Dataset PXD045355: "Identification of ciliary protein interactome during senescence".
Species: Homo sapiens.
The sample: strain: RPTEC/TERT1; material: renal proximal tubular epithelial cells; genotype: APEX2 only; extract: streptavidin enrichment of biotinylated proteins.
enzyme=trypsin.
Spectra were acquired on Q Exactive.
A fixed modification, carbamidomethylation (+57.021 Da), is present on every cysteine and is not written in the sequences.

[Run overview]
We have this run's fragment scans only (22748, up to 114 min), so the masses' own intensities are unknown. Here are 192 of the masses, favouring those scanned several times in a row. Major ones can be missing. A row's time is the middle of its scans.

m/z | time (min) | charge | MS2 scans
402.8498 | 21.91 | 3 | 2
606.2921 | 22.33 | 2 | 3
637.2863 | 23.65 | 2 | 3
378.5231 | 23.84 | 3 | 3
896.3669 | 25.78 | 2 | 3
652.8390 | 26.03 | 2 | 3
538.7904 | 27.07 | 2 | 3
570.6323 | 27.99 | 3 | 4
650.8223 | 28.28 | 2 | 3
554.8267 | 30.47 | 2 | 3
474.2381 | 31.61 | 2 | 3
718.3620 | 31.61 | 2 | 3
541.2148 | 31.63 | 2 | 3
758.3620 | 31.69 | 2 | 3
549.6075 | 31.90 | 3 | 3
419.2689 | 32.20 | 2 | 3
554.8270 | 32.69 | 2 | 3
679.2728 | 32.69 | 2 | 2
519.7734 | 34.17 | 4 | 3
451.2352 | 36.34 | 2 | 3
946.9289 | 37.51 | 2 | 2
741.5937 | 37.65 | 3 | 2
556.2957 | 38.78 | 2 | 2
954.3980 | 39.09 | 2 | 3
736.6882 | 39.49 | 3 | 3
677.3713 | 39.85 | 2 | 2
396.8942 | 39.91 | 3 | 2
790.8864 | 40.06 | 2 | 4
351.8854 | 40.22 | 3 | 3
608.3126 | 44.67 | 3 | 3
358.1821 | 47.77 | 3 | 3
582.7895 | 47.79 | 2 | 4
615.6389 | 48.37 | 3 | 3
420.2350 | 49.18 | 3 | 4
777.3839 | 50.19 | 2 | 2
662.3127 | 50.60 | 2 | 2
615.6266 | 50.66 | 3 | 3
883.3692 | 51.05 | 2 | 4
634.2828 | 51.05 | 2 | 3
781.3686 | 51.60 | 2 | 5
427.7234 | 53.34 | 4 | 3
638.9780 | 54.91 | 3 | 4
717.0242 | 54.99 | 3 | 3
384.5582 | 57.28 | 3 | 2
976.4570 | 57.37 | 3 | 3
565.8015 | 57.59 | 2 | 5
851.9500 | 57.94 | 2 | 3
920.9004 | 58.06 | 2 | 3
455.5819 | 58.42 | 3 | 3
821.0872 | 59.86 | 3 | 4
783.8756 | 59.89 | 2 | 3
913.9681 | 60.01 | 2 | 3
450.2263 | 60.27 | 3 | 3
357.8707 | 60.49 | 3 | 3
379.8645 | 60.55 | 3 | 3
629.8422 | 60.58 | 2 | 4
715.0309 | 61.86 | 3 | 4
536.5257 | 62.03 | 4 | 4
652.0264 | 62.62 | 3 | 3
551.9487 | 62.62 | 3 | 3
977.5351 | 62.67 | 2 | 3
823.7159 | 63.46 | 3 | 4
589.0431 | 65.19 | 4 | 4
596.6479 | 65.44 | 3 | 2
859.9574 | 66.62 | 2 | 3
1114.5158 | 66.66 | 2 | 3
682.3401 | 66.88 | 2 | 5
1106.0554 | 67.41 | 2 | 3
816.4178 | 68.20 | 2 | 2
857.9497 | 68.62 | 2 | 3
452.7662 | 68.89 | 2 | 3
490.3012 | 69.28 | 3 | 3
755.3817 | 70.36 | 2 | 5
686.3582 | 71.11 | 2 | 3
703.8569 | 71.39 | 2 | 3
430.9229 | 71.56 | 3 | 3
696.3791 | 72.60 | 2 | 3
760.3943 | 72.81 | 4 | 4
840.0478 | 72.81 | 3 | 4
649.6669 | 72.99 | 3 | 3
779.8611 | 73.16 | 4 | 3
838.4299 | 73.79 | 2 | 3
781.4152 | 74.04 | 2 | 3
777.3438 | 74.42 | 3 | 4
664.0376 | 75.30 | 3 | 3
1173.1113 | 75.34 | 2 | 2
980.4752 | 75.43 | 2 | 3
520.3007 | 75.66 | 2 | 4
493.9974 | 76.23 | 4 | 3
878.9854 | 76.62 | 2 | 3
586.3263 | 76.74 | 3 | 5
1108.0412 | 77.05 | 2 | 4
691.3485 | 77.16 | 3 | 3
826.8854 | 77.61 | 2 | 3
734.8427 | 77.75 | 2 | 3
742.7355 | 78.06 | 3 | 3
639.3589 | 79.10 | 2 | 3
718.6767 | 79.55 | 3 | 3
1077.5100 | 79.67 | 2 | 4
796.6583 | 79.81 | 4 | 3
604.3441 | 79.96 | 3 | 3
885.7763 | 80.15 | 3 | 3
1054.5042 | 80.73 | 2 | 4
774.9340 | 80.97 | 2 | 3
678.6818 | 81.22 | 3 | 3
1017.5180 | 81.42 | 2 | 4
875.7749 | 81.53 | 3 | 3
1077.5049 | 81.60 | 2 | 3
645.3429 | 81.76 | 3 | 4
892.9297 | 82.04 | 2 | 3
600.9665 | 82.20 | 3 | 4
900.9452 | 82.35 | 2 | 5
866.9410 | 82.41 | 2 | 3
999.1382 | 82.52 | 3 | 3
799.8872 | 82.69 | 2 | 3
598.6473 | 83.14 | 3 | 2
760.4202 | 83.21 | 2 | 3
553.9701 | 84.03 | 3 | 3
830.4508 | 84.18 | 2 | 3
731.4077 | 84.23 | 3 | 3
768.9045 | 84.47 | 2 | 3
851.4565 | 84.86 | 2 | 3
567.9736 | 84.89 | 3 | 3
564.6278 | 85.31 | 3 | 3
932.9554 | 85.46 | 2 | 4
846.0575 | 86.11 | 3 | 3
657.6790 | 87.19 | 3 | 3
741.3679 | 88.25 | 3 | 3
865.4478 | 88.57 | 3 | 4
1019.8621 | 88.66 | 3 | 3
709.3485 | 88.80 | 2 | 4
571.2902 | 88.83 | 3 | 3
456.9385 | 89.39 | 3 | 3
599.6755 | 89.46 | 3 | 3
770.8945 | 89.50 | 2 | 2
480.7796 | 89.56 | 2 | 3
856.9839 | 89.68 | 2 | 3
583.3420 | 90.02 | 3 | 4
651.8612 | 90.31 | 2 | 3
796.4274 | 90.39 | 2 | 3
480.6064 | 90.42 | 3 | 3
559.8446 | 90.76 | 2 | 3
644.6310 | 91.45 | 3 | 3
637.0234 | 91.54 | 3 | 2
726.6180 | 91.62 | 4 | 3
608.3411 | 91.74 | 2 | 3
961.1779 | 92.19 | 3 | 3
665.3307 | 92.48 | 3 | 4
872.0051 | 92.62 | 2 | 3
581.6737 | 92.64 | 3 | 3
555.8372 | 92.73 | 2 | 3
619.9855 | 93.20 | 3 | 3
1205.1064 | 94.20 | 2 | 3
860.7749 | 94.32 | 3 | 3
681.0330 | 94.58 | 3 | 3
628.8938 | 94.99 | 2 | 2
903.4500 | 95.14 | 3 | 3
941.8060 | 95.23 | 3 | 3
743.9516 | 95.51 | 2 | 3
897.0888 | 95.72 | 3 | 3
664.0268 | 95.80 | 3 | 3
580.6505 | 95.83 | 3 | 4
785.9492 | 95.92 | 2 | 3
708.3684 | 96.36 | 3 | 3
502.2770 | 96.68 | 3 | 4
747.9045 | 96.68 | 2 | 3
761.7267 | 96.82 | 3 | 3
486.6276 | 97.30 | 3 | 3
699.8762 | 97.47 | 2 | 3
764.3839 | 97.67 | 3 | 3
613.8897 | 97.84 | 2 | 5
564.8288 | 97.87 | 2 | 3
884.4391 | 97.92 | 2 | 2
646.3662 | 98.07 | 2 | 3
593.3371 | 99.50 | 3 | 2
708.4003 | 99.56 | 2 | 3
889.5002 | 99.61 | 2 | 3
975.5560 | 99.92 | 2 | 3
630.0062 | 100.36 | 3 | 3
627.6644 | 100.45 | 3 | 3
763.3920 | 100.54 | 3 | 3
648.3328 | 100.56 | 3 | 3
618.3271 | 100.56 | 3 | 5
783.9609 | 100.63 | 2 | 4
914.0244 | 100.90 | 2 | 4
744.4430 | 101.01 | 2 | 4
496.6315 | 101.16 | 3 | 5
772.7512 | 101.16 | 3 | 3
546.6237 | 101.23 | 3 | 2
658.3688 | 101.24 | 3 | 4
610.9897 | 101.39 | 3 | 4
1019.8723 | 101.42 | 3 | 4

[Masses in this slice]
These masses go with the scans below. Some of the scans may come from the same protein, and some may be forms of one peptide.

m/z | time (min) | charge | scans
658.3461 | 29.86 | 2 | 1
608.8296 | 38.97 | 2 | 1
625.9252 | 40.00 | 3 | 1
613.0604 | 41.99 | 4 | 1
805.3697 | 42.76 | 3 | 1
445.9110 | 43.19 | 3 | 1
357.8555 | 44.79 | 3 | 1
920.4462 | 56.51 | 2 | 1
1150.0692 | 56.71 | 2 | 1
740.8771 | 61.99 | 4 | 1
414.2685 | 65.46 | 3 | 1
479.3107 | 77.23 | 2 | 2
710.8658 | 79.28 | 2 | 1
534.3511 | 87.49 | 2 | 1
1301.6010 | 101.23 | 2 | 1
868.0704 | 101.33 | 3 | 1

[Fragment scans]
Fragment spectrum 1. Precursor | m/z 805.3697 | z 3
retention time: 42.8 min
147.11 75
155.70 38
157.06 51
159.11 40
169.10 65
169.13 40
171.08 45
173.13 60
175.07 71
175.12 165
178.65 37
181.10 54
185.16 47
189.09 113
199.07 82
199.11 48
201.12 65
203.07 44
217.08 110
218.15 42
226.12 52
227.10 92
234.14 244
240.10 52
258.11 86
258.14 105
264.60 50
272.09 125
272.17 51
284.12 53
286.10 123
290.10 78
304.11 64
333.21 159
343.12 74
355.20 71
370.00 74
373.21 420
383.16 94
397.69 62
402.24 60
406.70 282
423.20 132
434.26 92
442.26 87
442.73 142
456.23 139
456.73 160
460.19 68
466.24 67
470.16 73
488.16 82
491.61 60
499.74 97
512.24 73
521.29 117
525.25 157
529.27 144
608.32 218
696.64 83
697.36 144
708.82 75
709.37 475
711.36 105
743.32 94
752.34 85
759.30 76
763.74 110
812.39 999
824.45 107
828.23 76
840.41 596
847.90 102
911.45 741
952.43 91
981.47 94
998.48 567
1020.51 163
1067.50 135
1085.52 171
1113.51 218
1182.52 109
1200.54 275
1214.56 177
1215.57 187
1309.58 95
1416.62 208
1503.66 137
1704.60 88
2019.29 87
Proposed sequence: TGVRDPADVSSESDSAMTSSTVSK, probability 99%
Assigned peaks:
147.11 y1
234.14 y2
333.21 y3
434.26 y4
521.29 y5
608.32 y6
709.37 y7
840.41 y8
1113.51 y11
1200.54 y12
258.14 b3
529.27 b5
697.36 b7
812.39 b8
406.70 b8++
911.45 b9
456.23 b9++
998.48 b10
499.74 b10++
1085.52 b11
1214.56 b12
1416.62 b14
708.82 b14++
1503.66 b15
1182.52 y12-H2O
397.69 b8-H2O++
981.47 b10-NH3
1067.50 b11-H2O
743.32 b15-H2O++
157.06 int(SS-H2O)
169.10 int(PA)
171.08 int(TS-H2O)
173.13 int(TV-CO)
175.07 int(SS)
189.09 int(TS)
199.07 int(SE-H2O)
201.12 int(TV)
203.07 int(SD)
217.08 int(SE)
272.09 int(SDS-H2O)
284.12 int(DPA)
286.10 int(SSE-H2O)
290.10 int(SDS)
304.11 int(SSE)
456.73 b9++ M+1
1215.57 b12 M+1

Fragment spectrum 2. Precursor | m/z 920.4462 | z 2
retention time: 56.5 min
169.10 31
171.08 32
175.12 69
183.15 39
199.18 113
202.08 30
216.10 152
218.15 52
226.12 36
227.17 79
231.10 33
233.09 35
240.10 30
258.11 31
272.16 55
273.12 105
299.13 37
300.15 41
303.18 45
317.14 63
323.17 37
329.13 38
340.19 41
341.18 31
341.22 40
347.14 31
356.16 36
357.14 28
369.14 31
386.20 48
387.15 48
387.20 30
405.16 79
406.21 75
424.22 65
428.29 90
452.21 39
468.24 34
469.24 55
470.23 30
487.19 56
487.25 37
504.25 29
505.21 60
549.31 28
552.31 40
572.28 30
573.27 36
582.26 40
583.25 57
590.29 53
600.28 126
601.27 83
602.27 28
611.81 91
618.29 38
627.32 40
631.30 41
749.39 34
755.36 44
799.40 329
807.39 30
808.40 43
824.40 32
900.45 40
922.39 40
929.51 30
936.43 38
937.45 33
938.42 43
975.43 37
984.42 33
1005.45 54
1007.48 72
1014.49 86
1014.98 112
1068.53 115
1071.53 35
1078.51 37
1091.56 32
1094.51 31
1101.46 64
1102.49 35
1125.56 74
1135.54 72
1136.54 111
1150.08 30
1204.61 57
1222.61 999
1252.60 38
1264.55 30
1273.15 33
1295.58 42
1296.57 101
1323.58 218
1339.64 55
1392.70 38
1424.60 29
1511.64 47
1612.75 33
Proposed sequence: MTNTGLPGPATPAYSYAK, probability 90%
Assigned peaks:
218.15 y2
468.24 y4
631.30 y5
799.40 y7
900.45 y8
1068.53 y10
1125.56 y11
1222.61 y12
611.81 y12++
1392.70 y14
233.09 b2
347.14 b3
505.21 b5
618.29 b6
1204.61 y12-H2O
329.13 b3-H2O
487.19 b5-H2O
600.28 b6-H2O
590.29 a6
226.12 int(GPA)
272.16 int(TGL)
273.12 int(NTG)
299.13 int(TNT-H2O)
317.14 int(TNT)
323.17 int(PGPA)
341.18 int(ATPA)
386.20 int(NTGL)
424.22 int(PGPAT)

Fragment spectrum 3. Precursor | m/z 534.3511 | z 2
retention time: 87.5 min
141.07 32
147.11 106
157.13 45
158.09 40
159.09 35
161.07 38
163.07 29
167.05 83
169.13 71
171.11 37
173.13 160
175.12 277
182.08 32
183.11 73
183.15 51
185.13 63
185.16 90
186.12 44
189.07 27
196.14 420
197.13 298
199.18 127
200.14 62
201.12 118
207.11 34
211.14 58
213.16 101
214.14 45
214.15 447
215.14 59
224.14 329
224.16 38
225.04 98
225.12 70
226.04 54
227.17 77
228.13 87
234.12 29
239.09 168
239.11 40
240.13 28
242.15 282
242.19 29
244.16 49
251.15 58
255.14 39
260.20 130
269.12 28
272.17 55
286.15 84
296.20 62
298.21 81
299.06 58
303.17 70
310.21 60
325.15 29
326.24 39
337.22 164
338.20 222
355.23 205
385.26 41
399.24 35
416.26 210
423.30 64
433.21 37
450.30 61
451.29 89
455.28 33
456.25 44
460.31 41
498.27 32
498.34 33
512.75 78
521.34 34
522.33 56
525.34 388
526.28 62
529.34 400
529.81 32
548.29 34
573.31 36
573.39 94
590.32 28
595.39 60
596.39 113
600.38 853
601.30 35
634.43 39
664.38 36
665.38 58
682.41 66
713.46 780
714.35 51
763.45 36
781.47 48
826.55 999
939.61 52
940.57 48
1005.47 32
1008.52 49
Proposed sequence: QLLLALLQR, probability 99%
Assigned peaks:
175.12 y1
303.17 y2
416.26 y3
529.34 y4
600.38 y5
713.46 y6
826.55 y7
242.15 b2
355.23 b3
158.09 y1-NH3
286.15 y2-NH3
399.24 y3-NH3
224.14 b2-H2O
225.12 b2-NH3
337.22 b3-H2O
338.20 b3-NH3
450.30 b4-H2O
451.29 b4-NH3
521.34 b5-H2O
522.33 b5-NH3
634.43 b6-H2O
214.15 a2
525.34 precursor-H2O++
157.13 int(LA-CO)
185.13 int(LA)
199.18 int(LL-CO)
227.17 int(LL)
298.21 int(LLA)

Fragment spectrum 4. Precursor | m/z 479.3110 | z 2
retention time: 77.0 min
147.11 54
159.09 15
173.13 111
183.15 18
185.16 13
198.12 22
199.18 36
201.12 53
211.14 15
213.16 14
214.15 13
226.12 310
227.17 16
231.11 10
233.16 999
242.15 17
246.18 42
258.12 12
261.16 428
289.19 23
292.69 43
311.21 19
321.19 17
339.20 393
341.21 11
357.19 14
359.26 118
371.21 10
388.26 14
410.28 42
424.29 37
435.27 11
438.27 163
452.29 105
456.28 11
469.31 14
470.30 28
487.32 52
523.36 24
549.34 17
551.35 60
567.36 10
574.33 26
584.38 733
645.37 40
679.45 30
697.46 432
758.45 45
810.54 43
Proposed sequence: FIIPQIVK, probability 99%
Assigned peaks:
147.11 y1
246.18 y2
359.26 y3
487.32 y4
584.38 y5
292.69 y5++
697.46 y6
810.54 y7
261.16 b2
469.31 y4-H2O
233.16 a2
183.15 int(IP-CO)
185.16 int(IV-CO)
198.12 int(PQ-CO)
199.18 int(II-CO)
211.14 int(IP)
213.16 int(IV)
214.15 int(QI-CO)
226.12 int(PQ)
227.17 int(II)
242.15 int(QI)
339.20 int(IPQ)
438.27 int(PQIV)
452.29 int(IIPQ)

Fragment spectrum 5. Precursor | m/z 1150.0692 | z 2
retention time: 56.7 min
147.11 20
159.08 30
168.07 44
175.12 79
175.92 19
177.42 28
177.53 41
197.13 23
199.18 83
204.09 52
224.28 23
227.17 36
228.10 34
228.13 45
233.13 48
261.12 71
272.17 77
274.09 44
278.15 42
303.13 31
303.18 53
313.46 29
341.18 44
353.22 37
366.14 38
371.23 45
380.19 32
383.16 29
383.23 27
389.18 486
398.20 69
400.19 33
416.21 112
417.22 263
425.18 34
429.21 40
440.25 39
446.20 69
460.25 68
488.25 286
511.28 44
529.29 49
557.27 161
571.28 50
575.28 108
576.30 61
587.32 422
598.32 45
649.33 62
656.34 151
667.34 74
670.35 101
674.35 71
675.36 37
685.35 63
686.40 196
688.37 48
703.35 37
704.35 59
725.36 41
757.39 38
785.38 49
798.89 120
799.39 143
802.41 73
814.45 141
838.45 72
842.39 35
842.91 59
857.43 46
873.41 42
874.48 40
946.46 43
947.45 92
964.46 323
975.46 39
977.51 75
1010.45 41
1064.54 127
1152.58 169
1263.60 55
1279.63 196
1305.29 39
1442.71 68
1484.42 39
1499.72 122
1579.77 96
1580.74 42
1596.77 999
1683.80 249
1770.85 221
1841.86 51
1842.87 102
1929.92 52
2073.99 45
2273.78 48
Proposed sequence: LLGSSASSPGYQSSYQVGINQR, probability 99%
Assigned peaks:
175.12 y1
303.18 y2
417.22 y3
587.32 y5
686.40 y6
814.45 y7
977.51 y8
1064.54 y9
1279.63 y11
1442.71 y12
1499.72 y13
1596.77 y14
798.89 y14++
1683.80 y15
1770.85 y16
1841.86 y17
227.17 b2
371.23 b4
529.29 b6
857.43 b10
400.19 y3-NH3
353.22 b4-H2O
440.25 b5-H2O
511.28 b6-H2O
598.32 b7-H2O
685.35 b8-H2O
199.18 a2
159.08 int(SA)
228.13 int(QV)
303.13 int(QSS)
446.20 int(PGYQ)
799.39 y14++ M+1
1842.87 y17 M+1

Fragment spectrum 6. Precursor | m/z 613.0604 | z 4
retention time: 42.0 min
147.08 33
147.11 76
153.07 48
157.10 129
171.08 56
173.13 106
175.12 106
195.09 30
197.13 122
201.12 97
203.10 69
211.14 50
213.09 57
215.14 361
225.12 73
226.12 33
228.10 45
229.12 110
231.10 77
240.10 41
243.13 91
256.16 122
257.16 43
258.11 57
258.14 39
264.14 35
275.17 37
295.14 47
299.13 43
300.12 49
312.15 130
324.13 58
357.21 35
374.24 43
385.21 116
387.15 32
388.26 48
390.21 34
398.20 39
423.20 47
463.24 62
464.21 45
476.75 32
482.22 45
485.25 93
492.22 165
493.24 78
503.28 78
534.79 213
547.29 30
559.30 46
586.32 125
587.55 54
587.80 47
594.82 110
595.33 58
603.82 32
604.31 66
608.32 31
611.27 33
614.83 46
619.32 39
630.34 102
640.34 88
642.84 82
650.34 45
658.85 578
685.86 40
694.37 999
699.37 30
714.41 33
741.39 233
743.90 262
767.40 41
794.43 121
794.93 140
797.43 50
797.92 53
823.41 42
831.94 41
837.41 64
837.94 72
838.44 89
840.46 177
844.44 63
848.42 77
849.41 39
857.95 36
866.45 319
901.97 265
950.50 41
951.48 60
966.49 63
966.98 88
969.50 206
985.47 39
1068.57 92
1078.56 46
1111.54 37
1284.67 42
Proposed sequence: ELSSTEAGSTVAGAALRPSHHSQR, probability 99%
Assigned peaks:
175.12 y1
390.21 y3
264.14 y4++
848.42 y7
559.30 y9++
594.82 y10++
630.34 y11++
658.85 y12++
694.37 y13++
463.24 y13+++
743.90 y14++
794.43 y15++
837.94 y16++
866.45 y17++
901.97 y18++
966.49 y19++
243.13 b2
650.34 y12-NH3++
685.86 y13-NH3++
225.12 b2-H2O
312.15 b3-H2O
215.14 a2
173.13 int(LS-CO)
201.12 int(LS)
203.10 int(TE-CO)
213.09 int(TE-H2O)
231.10 int(TE)
240.10 int(EAG-H2O)
258.11 int(EAG)
794.93 y15++ M+1
966.98 y19++ M+1
Likely interfering peptide: GVVEVTHDLQK/2 at m/z 612.83, with y1 147.11, b2 157.10, b3 256.16, y2 275.17, b4 385.21, y3 388.26, y4 503.28, y5 640.34, y6 741.39, b8 837.41, y7 840.46, b9 950.50, y8 969.50, y9 1068.57, b10 1078.56

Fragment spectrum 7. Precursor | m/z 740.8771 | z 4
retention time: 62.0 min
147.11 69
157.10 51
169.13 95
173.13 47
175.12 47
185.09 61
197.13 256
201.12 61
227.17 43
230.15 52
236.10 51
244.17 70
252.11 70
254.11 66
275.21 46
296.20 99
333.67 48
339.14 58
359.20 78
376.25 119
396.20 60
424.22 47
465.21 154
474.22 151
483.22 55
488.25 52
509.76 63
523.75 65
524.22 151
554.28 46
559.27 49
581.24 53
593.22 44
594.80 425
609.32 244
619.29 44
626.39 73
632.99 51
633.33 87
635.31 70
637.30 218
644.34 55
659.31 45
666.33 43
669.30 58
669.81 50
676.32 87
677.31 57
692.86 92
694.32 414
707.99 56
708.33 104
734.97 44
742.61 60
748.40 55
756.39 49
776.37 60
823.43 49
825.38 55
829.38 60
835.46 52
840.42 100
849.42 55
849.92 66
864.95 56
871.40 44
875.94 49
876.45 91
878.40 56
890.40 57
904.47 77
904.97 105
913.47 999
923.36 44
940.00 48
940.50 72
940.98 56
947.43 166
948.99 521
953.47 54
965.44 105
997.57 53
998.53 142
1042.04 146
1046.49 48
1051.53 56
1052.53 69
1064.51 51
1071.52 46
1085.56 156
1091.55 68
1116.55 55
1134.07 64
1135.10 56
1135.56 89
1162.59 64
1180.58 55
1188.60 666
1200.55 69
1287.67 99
Proposed sequence: GGHSGQLGPSSVAPSFRPEDELEHLTKK, probability 99%
Assigned peaks:
147.11 y1
275.21 y2
376.25 y3
626.39 y5
997.57 y8
864.95 y14++
913.47 y15++
609.32 y15+++
948.99 y16++
632.99 y16+++
998.53 y17++
1042.04 y18++
1085.56 y19++
1134.07 y20++
756.39 y20+++
1162.59 y21++
252.11 b3
339.14 b4
524.22 b6
637.30 b7
694.32 b8
396.20 b9++
878.40 b10
965.44 b11
483.22 b11++
1064.51 b12
1135.56 b13
904.47 y15-H2O++
904.97 y15-NH3++
940.00 y16-H2O++
619.29 b7-H2O
676.32 b8-H2O
677.31 b8-NH3
947.43 b11-H2O
474.22 b11-H2O++
1046.49 b12-H2O
523.75 b12-H2O++
559.27 b13-H2O++
666.33 a8
157.10 int(PS-CO)
185.09 int(PS)
230.15 int(TK)
633.33 y16+++ M+1
940.50 y16-H2O++ M+1

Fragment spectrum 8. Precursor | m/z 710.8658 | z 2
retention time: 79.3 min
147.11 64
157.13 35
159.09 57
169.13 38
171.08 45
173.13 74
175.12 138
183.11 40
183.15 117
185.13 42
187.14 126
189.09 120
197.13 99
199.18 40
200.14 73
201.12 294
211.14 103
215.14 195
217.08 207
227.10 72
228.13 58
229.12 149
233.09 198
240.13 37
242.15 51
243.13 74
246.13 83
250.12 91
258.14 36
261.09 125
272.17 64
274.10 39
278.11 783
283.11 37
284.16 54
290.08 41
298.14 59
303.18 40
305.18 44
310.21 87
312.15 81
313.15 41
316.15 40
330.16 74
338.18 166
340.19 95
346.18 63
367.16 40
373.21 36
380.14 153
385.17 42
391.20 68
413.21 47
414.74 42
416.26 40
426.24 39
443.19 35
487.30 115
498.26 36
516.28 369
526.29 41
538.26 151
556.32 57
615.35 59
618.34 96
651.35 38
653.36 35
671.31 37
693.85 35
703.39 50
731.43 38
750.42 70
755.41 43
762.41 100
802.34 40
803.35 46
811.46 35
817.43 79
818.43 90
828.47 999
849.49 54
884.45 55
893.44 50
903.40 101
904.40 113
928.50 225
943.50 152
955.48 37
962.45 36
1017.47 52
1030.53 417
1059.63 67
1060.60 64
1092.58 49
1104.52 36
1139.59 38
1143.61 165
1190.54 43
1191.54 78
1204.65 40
Proposed sequence: YNISDPLMALQR, probability 99%
Assigned peaks:
175.12 y1
303.18 y2
416.26 y3
487.30 y4
618.34 y5
828.47 y7
414.74 y7++
943.50 y8
1030.53 y9
1143.61 y10
278.11 b2
391.20 b3
261.09 b2-NH3
250.12 a2
298.14 int(ISD-H2O)
316.15 int(ISD)
Likely interfering peptide: LTLDTIFVPNTGK/2 at m/z 709.90, with y1 147.11, b2 215.14, y3 305.18, y5 516.28, y7 762.41, y11 1204.65

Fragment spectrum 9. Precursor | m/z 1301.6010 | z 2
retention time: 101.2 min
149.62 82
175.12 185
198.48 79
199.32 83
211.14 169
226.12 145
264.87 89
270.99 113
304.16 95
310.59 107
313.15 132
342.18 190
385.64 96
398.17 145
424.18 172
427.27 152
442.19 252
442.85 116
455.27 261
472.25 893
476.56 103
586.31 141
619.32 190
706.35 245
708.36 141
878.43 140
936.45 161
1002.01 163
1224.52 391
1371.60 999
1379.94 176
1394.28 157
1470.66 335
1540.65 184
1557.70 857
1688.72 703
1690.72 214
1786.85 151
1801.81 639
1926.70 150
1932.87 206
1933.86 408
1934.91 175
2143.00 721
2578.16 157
Proposed sequence: GTATEPLMLMSVFCQTESFPAER, probability 99%
Assigned peaks:
175.12 y1
304.16 y2
472.25 y4
619.32 y5
706.35 y6
936.45 y8
1224.52 y10
1371.60 y11
1470.66 y12
1557.70 y13
1688.72 y14
1801.81 y15
1932.87 y16
2143.00 y18
1540.65 y13-NH3
313.15 b4-H2O
442.19 b5-H2O
211.14 int(PL)
342.18 int(PLM)
586.31 int(PLMLM)

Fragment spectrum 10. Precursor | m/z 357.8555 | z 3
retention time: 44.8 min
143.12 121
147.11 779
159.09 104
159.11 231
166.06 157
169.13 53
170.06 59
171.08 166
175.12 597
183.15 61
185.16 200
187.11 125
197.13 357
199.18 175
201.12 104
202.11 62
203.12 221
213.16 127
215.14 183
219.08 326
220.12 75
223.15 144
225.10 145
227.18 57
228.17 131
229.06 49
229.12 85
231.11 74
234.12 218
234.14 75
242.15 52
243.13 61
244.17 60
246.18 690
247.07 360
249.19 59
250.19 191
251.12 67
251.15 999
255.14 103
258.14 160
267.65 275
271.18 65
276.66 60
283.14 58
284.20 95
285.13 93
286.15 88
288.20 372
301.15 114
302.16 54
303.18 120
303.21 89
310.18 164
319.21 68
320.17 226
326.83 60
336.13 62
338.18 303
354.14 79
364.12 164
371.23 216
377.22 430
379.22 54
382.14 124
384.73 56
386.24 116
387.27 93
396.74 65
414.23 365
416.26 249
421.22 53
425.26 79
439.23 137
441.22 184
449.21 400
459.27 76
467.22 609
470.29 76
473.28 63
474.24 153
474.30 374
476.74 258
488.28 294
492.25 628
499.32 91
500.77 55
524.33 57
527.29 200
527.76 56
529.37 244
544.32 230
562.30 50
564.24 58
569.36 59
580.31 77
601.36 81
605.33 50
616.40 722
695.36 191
Proposed sequence: LHSELDMVK, probability 99%
Assigned peaks:
147.11 y1
246.18 y2
377.22 y3
492.25 y4
605.33 y5
251.15 b2
338.18 b3
467.22 b4
580.31 b5
228.17 y2-H2O
474.24 y4-H2O
320.17 b3-H2O
449.21 b4-H2O
562.30 b5-H2O
223.15 a2
439.23 a4
336.13 int(HSE-H2O)
354.14 int(HSE)

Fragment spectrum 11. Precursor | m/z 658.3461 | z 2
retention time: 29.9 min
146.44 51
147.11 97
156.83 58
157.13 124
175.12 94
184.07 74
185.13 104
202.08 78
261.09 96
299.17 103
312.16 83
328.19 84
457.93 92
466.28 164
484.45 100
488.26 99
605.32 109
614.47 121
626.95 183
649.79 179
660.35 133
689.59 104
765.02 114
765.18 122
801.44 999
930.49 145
Proposed sequence: LANSEPVGTQTAK, probability 99%
Assigned peaks:
147.11 y1
605.32 y6
801.44 y8
930.49 y9
185.13 b2
299.17 b3
157.13 a2
184.07 int(NS-H2O)
202.08 int(NS)

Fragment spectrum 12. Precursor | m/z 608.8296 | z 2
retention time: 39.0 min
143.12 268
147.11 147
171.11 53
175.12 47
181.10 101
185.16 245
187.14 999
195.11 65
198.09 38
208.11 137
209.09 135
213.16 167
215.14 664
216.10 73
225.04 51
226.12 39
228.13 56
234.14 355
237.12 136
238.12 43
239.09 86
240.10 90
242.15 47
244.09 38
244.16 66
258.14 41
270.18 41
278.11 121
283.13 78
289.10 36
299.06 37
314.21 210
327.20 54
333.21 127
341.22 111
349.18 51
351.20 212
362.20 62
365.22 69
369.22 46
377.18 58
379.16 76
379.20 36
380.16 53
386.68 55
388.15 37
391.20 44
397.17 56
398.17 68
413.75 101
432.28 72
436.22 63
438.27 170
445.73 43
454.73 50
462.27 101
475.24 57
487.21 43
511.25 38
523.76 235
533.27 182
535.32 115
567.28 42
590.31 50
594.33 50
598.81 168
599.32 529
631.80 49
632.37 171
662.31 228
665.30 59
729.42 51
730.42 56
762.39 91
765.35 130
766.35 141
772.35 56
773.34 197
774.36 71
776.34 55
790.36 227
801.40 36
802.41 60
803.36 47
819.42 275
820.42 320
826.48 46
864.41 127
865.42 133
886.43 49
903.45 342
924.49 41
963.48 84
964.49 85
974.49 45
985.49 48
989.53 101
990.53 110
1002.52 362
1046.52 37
Proposed sequence: TIVLQEGNSQK, probability 99%
Assigned peaks:
147.11 y1
362.20 y3
533.27 y5
662.31 y6
790.36 y7
903.45 y8
1002.52 y9
215.14 b2
314.21 b3
258.14 y2-NH3
772.35 y7-H2O
773.34 y7-NH3
386.68 y7-H2O++
886.43 y8-NH3
985.49 y9-NH3
187.14 a2
341.22 int(VLQ)
388.15 int(EGNS)

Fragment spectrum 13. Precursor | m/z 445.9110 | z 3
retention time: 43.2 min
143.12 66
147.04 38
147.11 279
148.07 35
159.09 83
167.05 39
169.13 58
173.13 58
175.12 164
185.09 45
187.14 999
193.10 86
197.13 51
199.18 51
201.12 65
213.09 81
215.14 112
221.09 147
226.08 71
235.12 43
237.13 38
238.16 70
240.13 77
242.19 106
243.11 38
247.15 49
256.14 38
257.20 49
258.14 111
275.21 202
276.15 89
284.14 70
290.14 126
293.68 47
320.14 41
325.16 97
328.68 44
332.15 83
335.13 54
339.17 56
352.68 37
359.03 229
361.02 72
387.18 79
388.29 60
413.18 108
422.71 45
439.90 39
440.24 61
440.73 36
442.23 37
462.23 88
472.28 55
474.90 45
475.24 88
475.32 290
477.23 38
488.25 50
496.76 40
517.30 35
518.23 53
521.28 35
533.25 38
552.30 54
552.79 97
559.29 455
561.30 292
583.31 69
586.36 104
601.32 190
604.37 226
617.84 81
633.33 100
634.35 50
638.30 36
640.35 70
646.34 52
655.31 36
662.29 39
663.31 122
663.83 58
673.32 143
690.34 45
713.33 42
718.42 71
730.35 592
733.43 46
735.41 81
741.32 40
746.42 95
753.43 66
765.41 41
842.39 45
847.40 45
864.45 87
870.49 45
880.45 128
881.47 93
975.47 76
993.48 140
Proposed sequence: TLKEEMESLKK, probability 99%
Assigned peaks:
147.11 y1
275.21 y2
388.29 y3
475.32 y4
238.16 y4++
604.37 y5
735.41 y6
864.45 y7
993.48 y8
561.30 y9++
617.84 y10++
215.14 b2
472.28 b4
601.32 b5
257.20 y2-H2O
586.36 y5-H2O
293.68 y5-H2O++
975.47 y8-H2O
488.25 y8-H2O++
552.30 y9-H2O++
552.79 y9-NH3++
197.13 b2-H2O
583.31 b5-H2O
187.14 a2
439.90 precursor-H2O+++
440.24 precursor-NH3+++
387.18 int(KEE)
518.23 int(KEEM)

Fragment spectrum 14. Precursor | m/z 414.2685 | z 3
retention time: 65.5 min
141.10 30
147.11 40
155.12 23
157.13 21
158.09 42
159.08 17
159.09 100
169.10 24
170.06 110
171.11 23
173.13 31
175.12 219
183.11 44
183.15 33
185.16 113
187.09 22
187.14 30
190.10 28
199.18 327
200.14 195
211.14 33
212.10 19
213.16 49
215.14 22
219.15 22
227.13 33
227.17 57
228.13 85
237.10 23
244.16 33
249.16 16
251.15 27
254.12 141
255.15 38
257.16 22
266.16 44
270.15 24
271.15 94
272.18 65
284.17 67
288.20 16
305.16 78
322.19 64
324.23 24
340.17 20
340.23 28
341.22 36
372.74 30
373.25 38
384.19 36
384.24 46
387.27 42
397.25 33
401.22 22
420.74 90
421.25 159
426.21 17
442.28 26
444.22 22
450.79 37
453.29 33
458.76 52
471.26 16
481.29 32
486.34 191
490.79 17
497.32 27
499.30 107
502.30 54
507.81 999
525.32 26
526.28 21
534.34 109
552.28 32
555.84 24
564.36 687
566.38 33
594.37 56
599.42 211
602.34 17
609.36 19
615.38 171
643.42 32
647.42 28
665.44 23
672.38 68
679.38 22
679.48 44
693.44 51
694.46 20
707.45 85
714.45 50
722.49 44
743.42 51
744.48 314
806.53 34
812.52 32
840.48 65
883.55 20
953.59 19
Proposed sequence: LINRPIIVFR, probability 99%
Assigned peaks:
175.12 y1
322.19 y2
421.25 y3
534.34 y4
647.42 y5
744.48 y6
372.74 y6++
450.79 y7++
507.81 y8++
564.36 y9++
227.17 b2
341.22 b3
497.32 b4
249.16 b4++
594.37 b5
707.45 b6
158.09 y1-NH3
305.16 y2-NH3
883.55 y7-NH3
442.28 y7-NH3++
499.30 y8-NH3++
555.84 y9-NH3++
199.18 a2
566.38 a5
183.15 int(PI-CO)
185.16 int(IV-CO)
200.14 int(IN-CO)
211.14 int(PI)
213.16 int(IV)
228.13 int(IN)
271.15 int(NR)
324.23 int(PII)
384.24 int(INR)

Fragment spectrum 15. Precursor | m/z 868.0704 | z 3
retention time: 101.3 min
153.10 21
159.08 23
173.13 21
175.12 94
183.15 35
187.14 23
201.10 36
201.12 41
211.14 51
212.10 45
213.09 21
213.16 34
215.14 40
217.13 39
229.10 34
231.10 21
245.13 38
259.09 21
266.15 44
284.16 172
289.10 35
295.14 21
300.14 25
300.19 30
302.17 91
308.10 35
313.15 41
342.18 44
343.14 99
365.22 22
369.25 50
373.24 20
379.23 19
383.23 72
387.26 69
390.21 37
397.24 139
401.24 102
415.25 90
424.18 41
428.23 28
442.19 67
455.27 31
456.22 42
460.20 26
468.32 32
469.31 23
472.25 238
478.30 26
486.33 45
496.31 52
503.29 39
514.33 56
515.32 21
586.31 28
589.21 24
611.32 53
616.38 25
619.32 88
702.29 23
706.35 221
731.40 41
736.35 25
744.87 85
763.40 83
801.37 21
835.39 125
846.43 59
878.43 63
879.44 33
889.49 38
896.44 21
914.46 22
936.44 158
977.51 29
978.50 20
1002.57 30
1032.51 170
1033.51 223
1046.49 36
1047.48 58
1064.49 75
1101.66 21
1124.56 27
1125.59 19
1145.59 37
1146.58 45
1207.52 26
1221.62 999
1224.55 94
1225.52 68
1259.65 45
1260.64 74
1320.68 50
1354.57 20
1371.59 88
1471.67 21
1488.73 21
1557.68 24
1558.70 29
Same neutral mass as scan 9, in a different charge state and at about the same time. Recurring here: that scan's y1, y4, y5, y6, y8, y11 and y13.
Proposed sequence: GTATEPLMLMSVFCQTESFPAER, probability 99%
Assigned peaks:
175.12 y1
472.25 y4
619.32 y5
706.35 y6
835.39 y7
936.44 y8
1064.49 y9
1371.59 y11
1557.68 y13
159.08 b2
460.20 b5
801.37 b8
914.46 b9
1046.49 y9-H2O
1047.48 y9-NH3
1354.57 y11-NH3
212.10 b3-H2O
313.15 b4-H2O
442.19 b5-H2O
896.44 b9-H2O
342.18 int(PLM)
455.27 int(PLML)
586.31 int(PLMLM)
Likely interfering peptide: LTSLVPFVDAFQLER/2 at m/z 867.97, with b2 215.14, b3 302.17, b4 415.25, y6 763.40, y8 977.51, y9 1124.56, y10 1221.62

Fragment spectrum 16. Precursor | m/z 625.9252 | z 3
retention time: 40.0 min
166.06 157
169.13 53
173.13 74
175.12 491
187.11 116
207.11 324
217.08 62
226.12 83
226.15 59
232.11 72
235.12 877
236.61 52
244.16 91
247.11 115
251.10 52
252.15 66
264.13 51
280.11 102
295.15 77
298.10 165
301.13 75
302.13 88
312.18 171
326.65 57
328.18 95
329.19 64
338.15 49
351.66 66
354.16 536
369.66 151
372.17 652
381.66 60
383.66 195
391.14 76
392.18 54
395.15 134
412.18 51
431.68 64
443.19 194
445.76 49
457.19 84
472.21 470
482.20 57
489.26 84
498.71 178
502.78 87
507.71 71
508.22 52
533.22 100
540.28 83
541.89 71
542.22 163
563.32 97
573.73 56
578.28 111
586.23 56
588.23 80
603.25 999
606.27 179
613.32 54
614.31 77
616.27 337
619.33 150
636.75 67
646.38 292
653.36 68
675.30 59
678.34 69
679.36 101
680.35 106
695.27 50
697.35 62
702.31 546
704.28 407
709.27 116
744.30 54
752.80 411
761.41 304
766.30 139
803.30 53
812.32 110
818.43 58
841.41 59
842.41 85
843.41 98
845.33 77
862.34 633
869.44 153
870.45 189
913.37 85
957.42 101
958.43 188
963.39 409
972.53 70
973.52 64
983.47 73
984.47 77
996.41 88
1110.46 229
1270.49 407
Proposed sequence: AYHPHCFTCVMCHR, probability 99%
Assigned peaks:
175.12 y1
312.18 y2
472.21 y3
236.61 y3++
603.25 y4
302.13 y4++
702.31 y5
351.66 y5++
862.34 y6
431.68 y6++
963.39 y7
482.20 y7++
1110.46 y8
1270.49 y9
704.28 y10++
752.80 y11++
372.17 b3
606.27 b5
766.30 b6
383.66 b6++
913.37 b7
457.19 b7++
507.71 b8++
295.15 y2-NH3
586.23 y4-NH3
845.33 y6-NH3
695.27 y10-H2O++
812.32 y12-H2O++
354.16 b3-H2O
996.41 b8-H2O
498.71 b8-H2O++
207.11 a2
578.28 a5
235.12 int(HP)
298.10 int(HC)
301.13 int(YH)
395.15 int(PHC)
508.22 int(FTCV)
542.22 int(PHCF)
Likely interfering peptide: TARPNITDNKDGTITVR/3 at m/z 624.67, with b3 329.19, b5 540.28, y6 646.38, y7 761.41, b8 869.44

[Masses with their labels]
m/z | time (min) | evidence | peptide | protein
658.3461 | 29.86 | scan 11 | LANSEPVGTQTAK | MACF1
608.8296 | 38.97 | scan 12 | TIVLQEGNSQK | NUF2
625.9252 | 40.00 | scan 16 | AYHPHCFTCVMCHR | LPP
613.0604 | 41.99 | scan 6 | ELSSTEAGSTVAGAALRPSHHSQR | FKBP15
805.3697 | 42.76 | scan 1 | TGVRDPADVSSESDSAMTSSTVSK | ATG14
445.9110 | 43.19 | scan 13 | TLKEEMESLKK | CTTNBP2NL
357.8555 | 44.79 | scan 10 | LHSELDMVK | TOM1L1
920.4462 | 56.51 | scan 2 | MTNTGLPGPATPAYSYAK | CTTNBP2NL
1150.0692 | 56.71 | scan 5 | LLGSSASSPGYQSSYQVGINQR | CTTNBP2NL
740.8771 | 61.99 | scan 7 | GGHSGQLGPSSVAPSFRPEDELEHLTKK | LPP
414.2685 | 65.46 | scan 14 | LINRPIIVFR | FSCN1
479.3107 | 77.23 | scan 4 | FIIPQIVK | LDHB
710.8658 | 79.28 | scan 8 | YNISDPLMALQR | CTTNBP2NL
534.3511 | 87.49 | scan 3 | QLLLALLQR | ULK1
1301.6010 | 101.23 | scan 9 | GTATEPLMLMSVFCQTESFPAER | CTTNBP2NL
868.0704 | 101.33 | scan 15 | GTATEPLMLMSVFCQTESFPAER | CTTNBP2NL

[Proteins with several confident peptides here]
- Scans 2, 5, 8, 9, 13 and 15: 5 peptides of CTTNBP2 N-terminal-like protein (CTTNBP2NL, Q9P2B4). These scans cover residues 48-59, 262-272, 299-321, 330-347 and 437-458 of its 639 residues.
- Scans 7 and 16: 2 peptides of Lipoma-preferred partner (LPP, Q93052). These scans cover residues 372-399 and 494-507 of its 612 residues.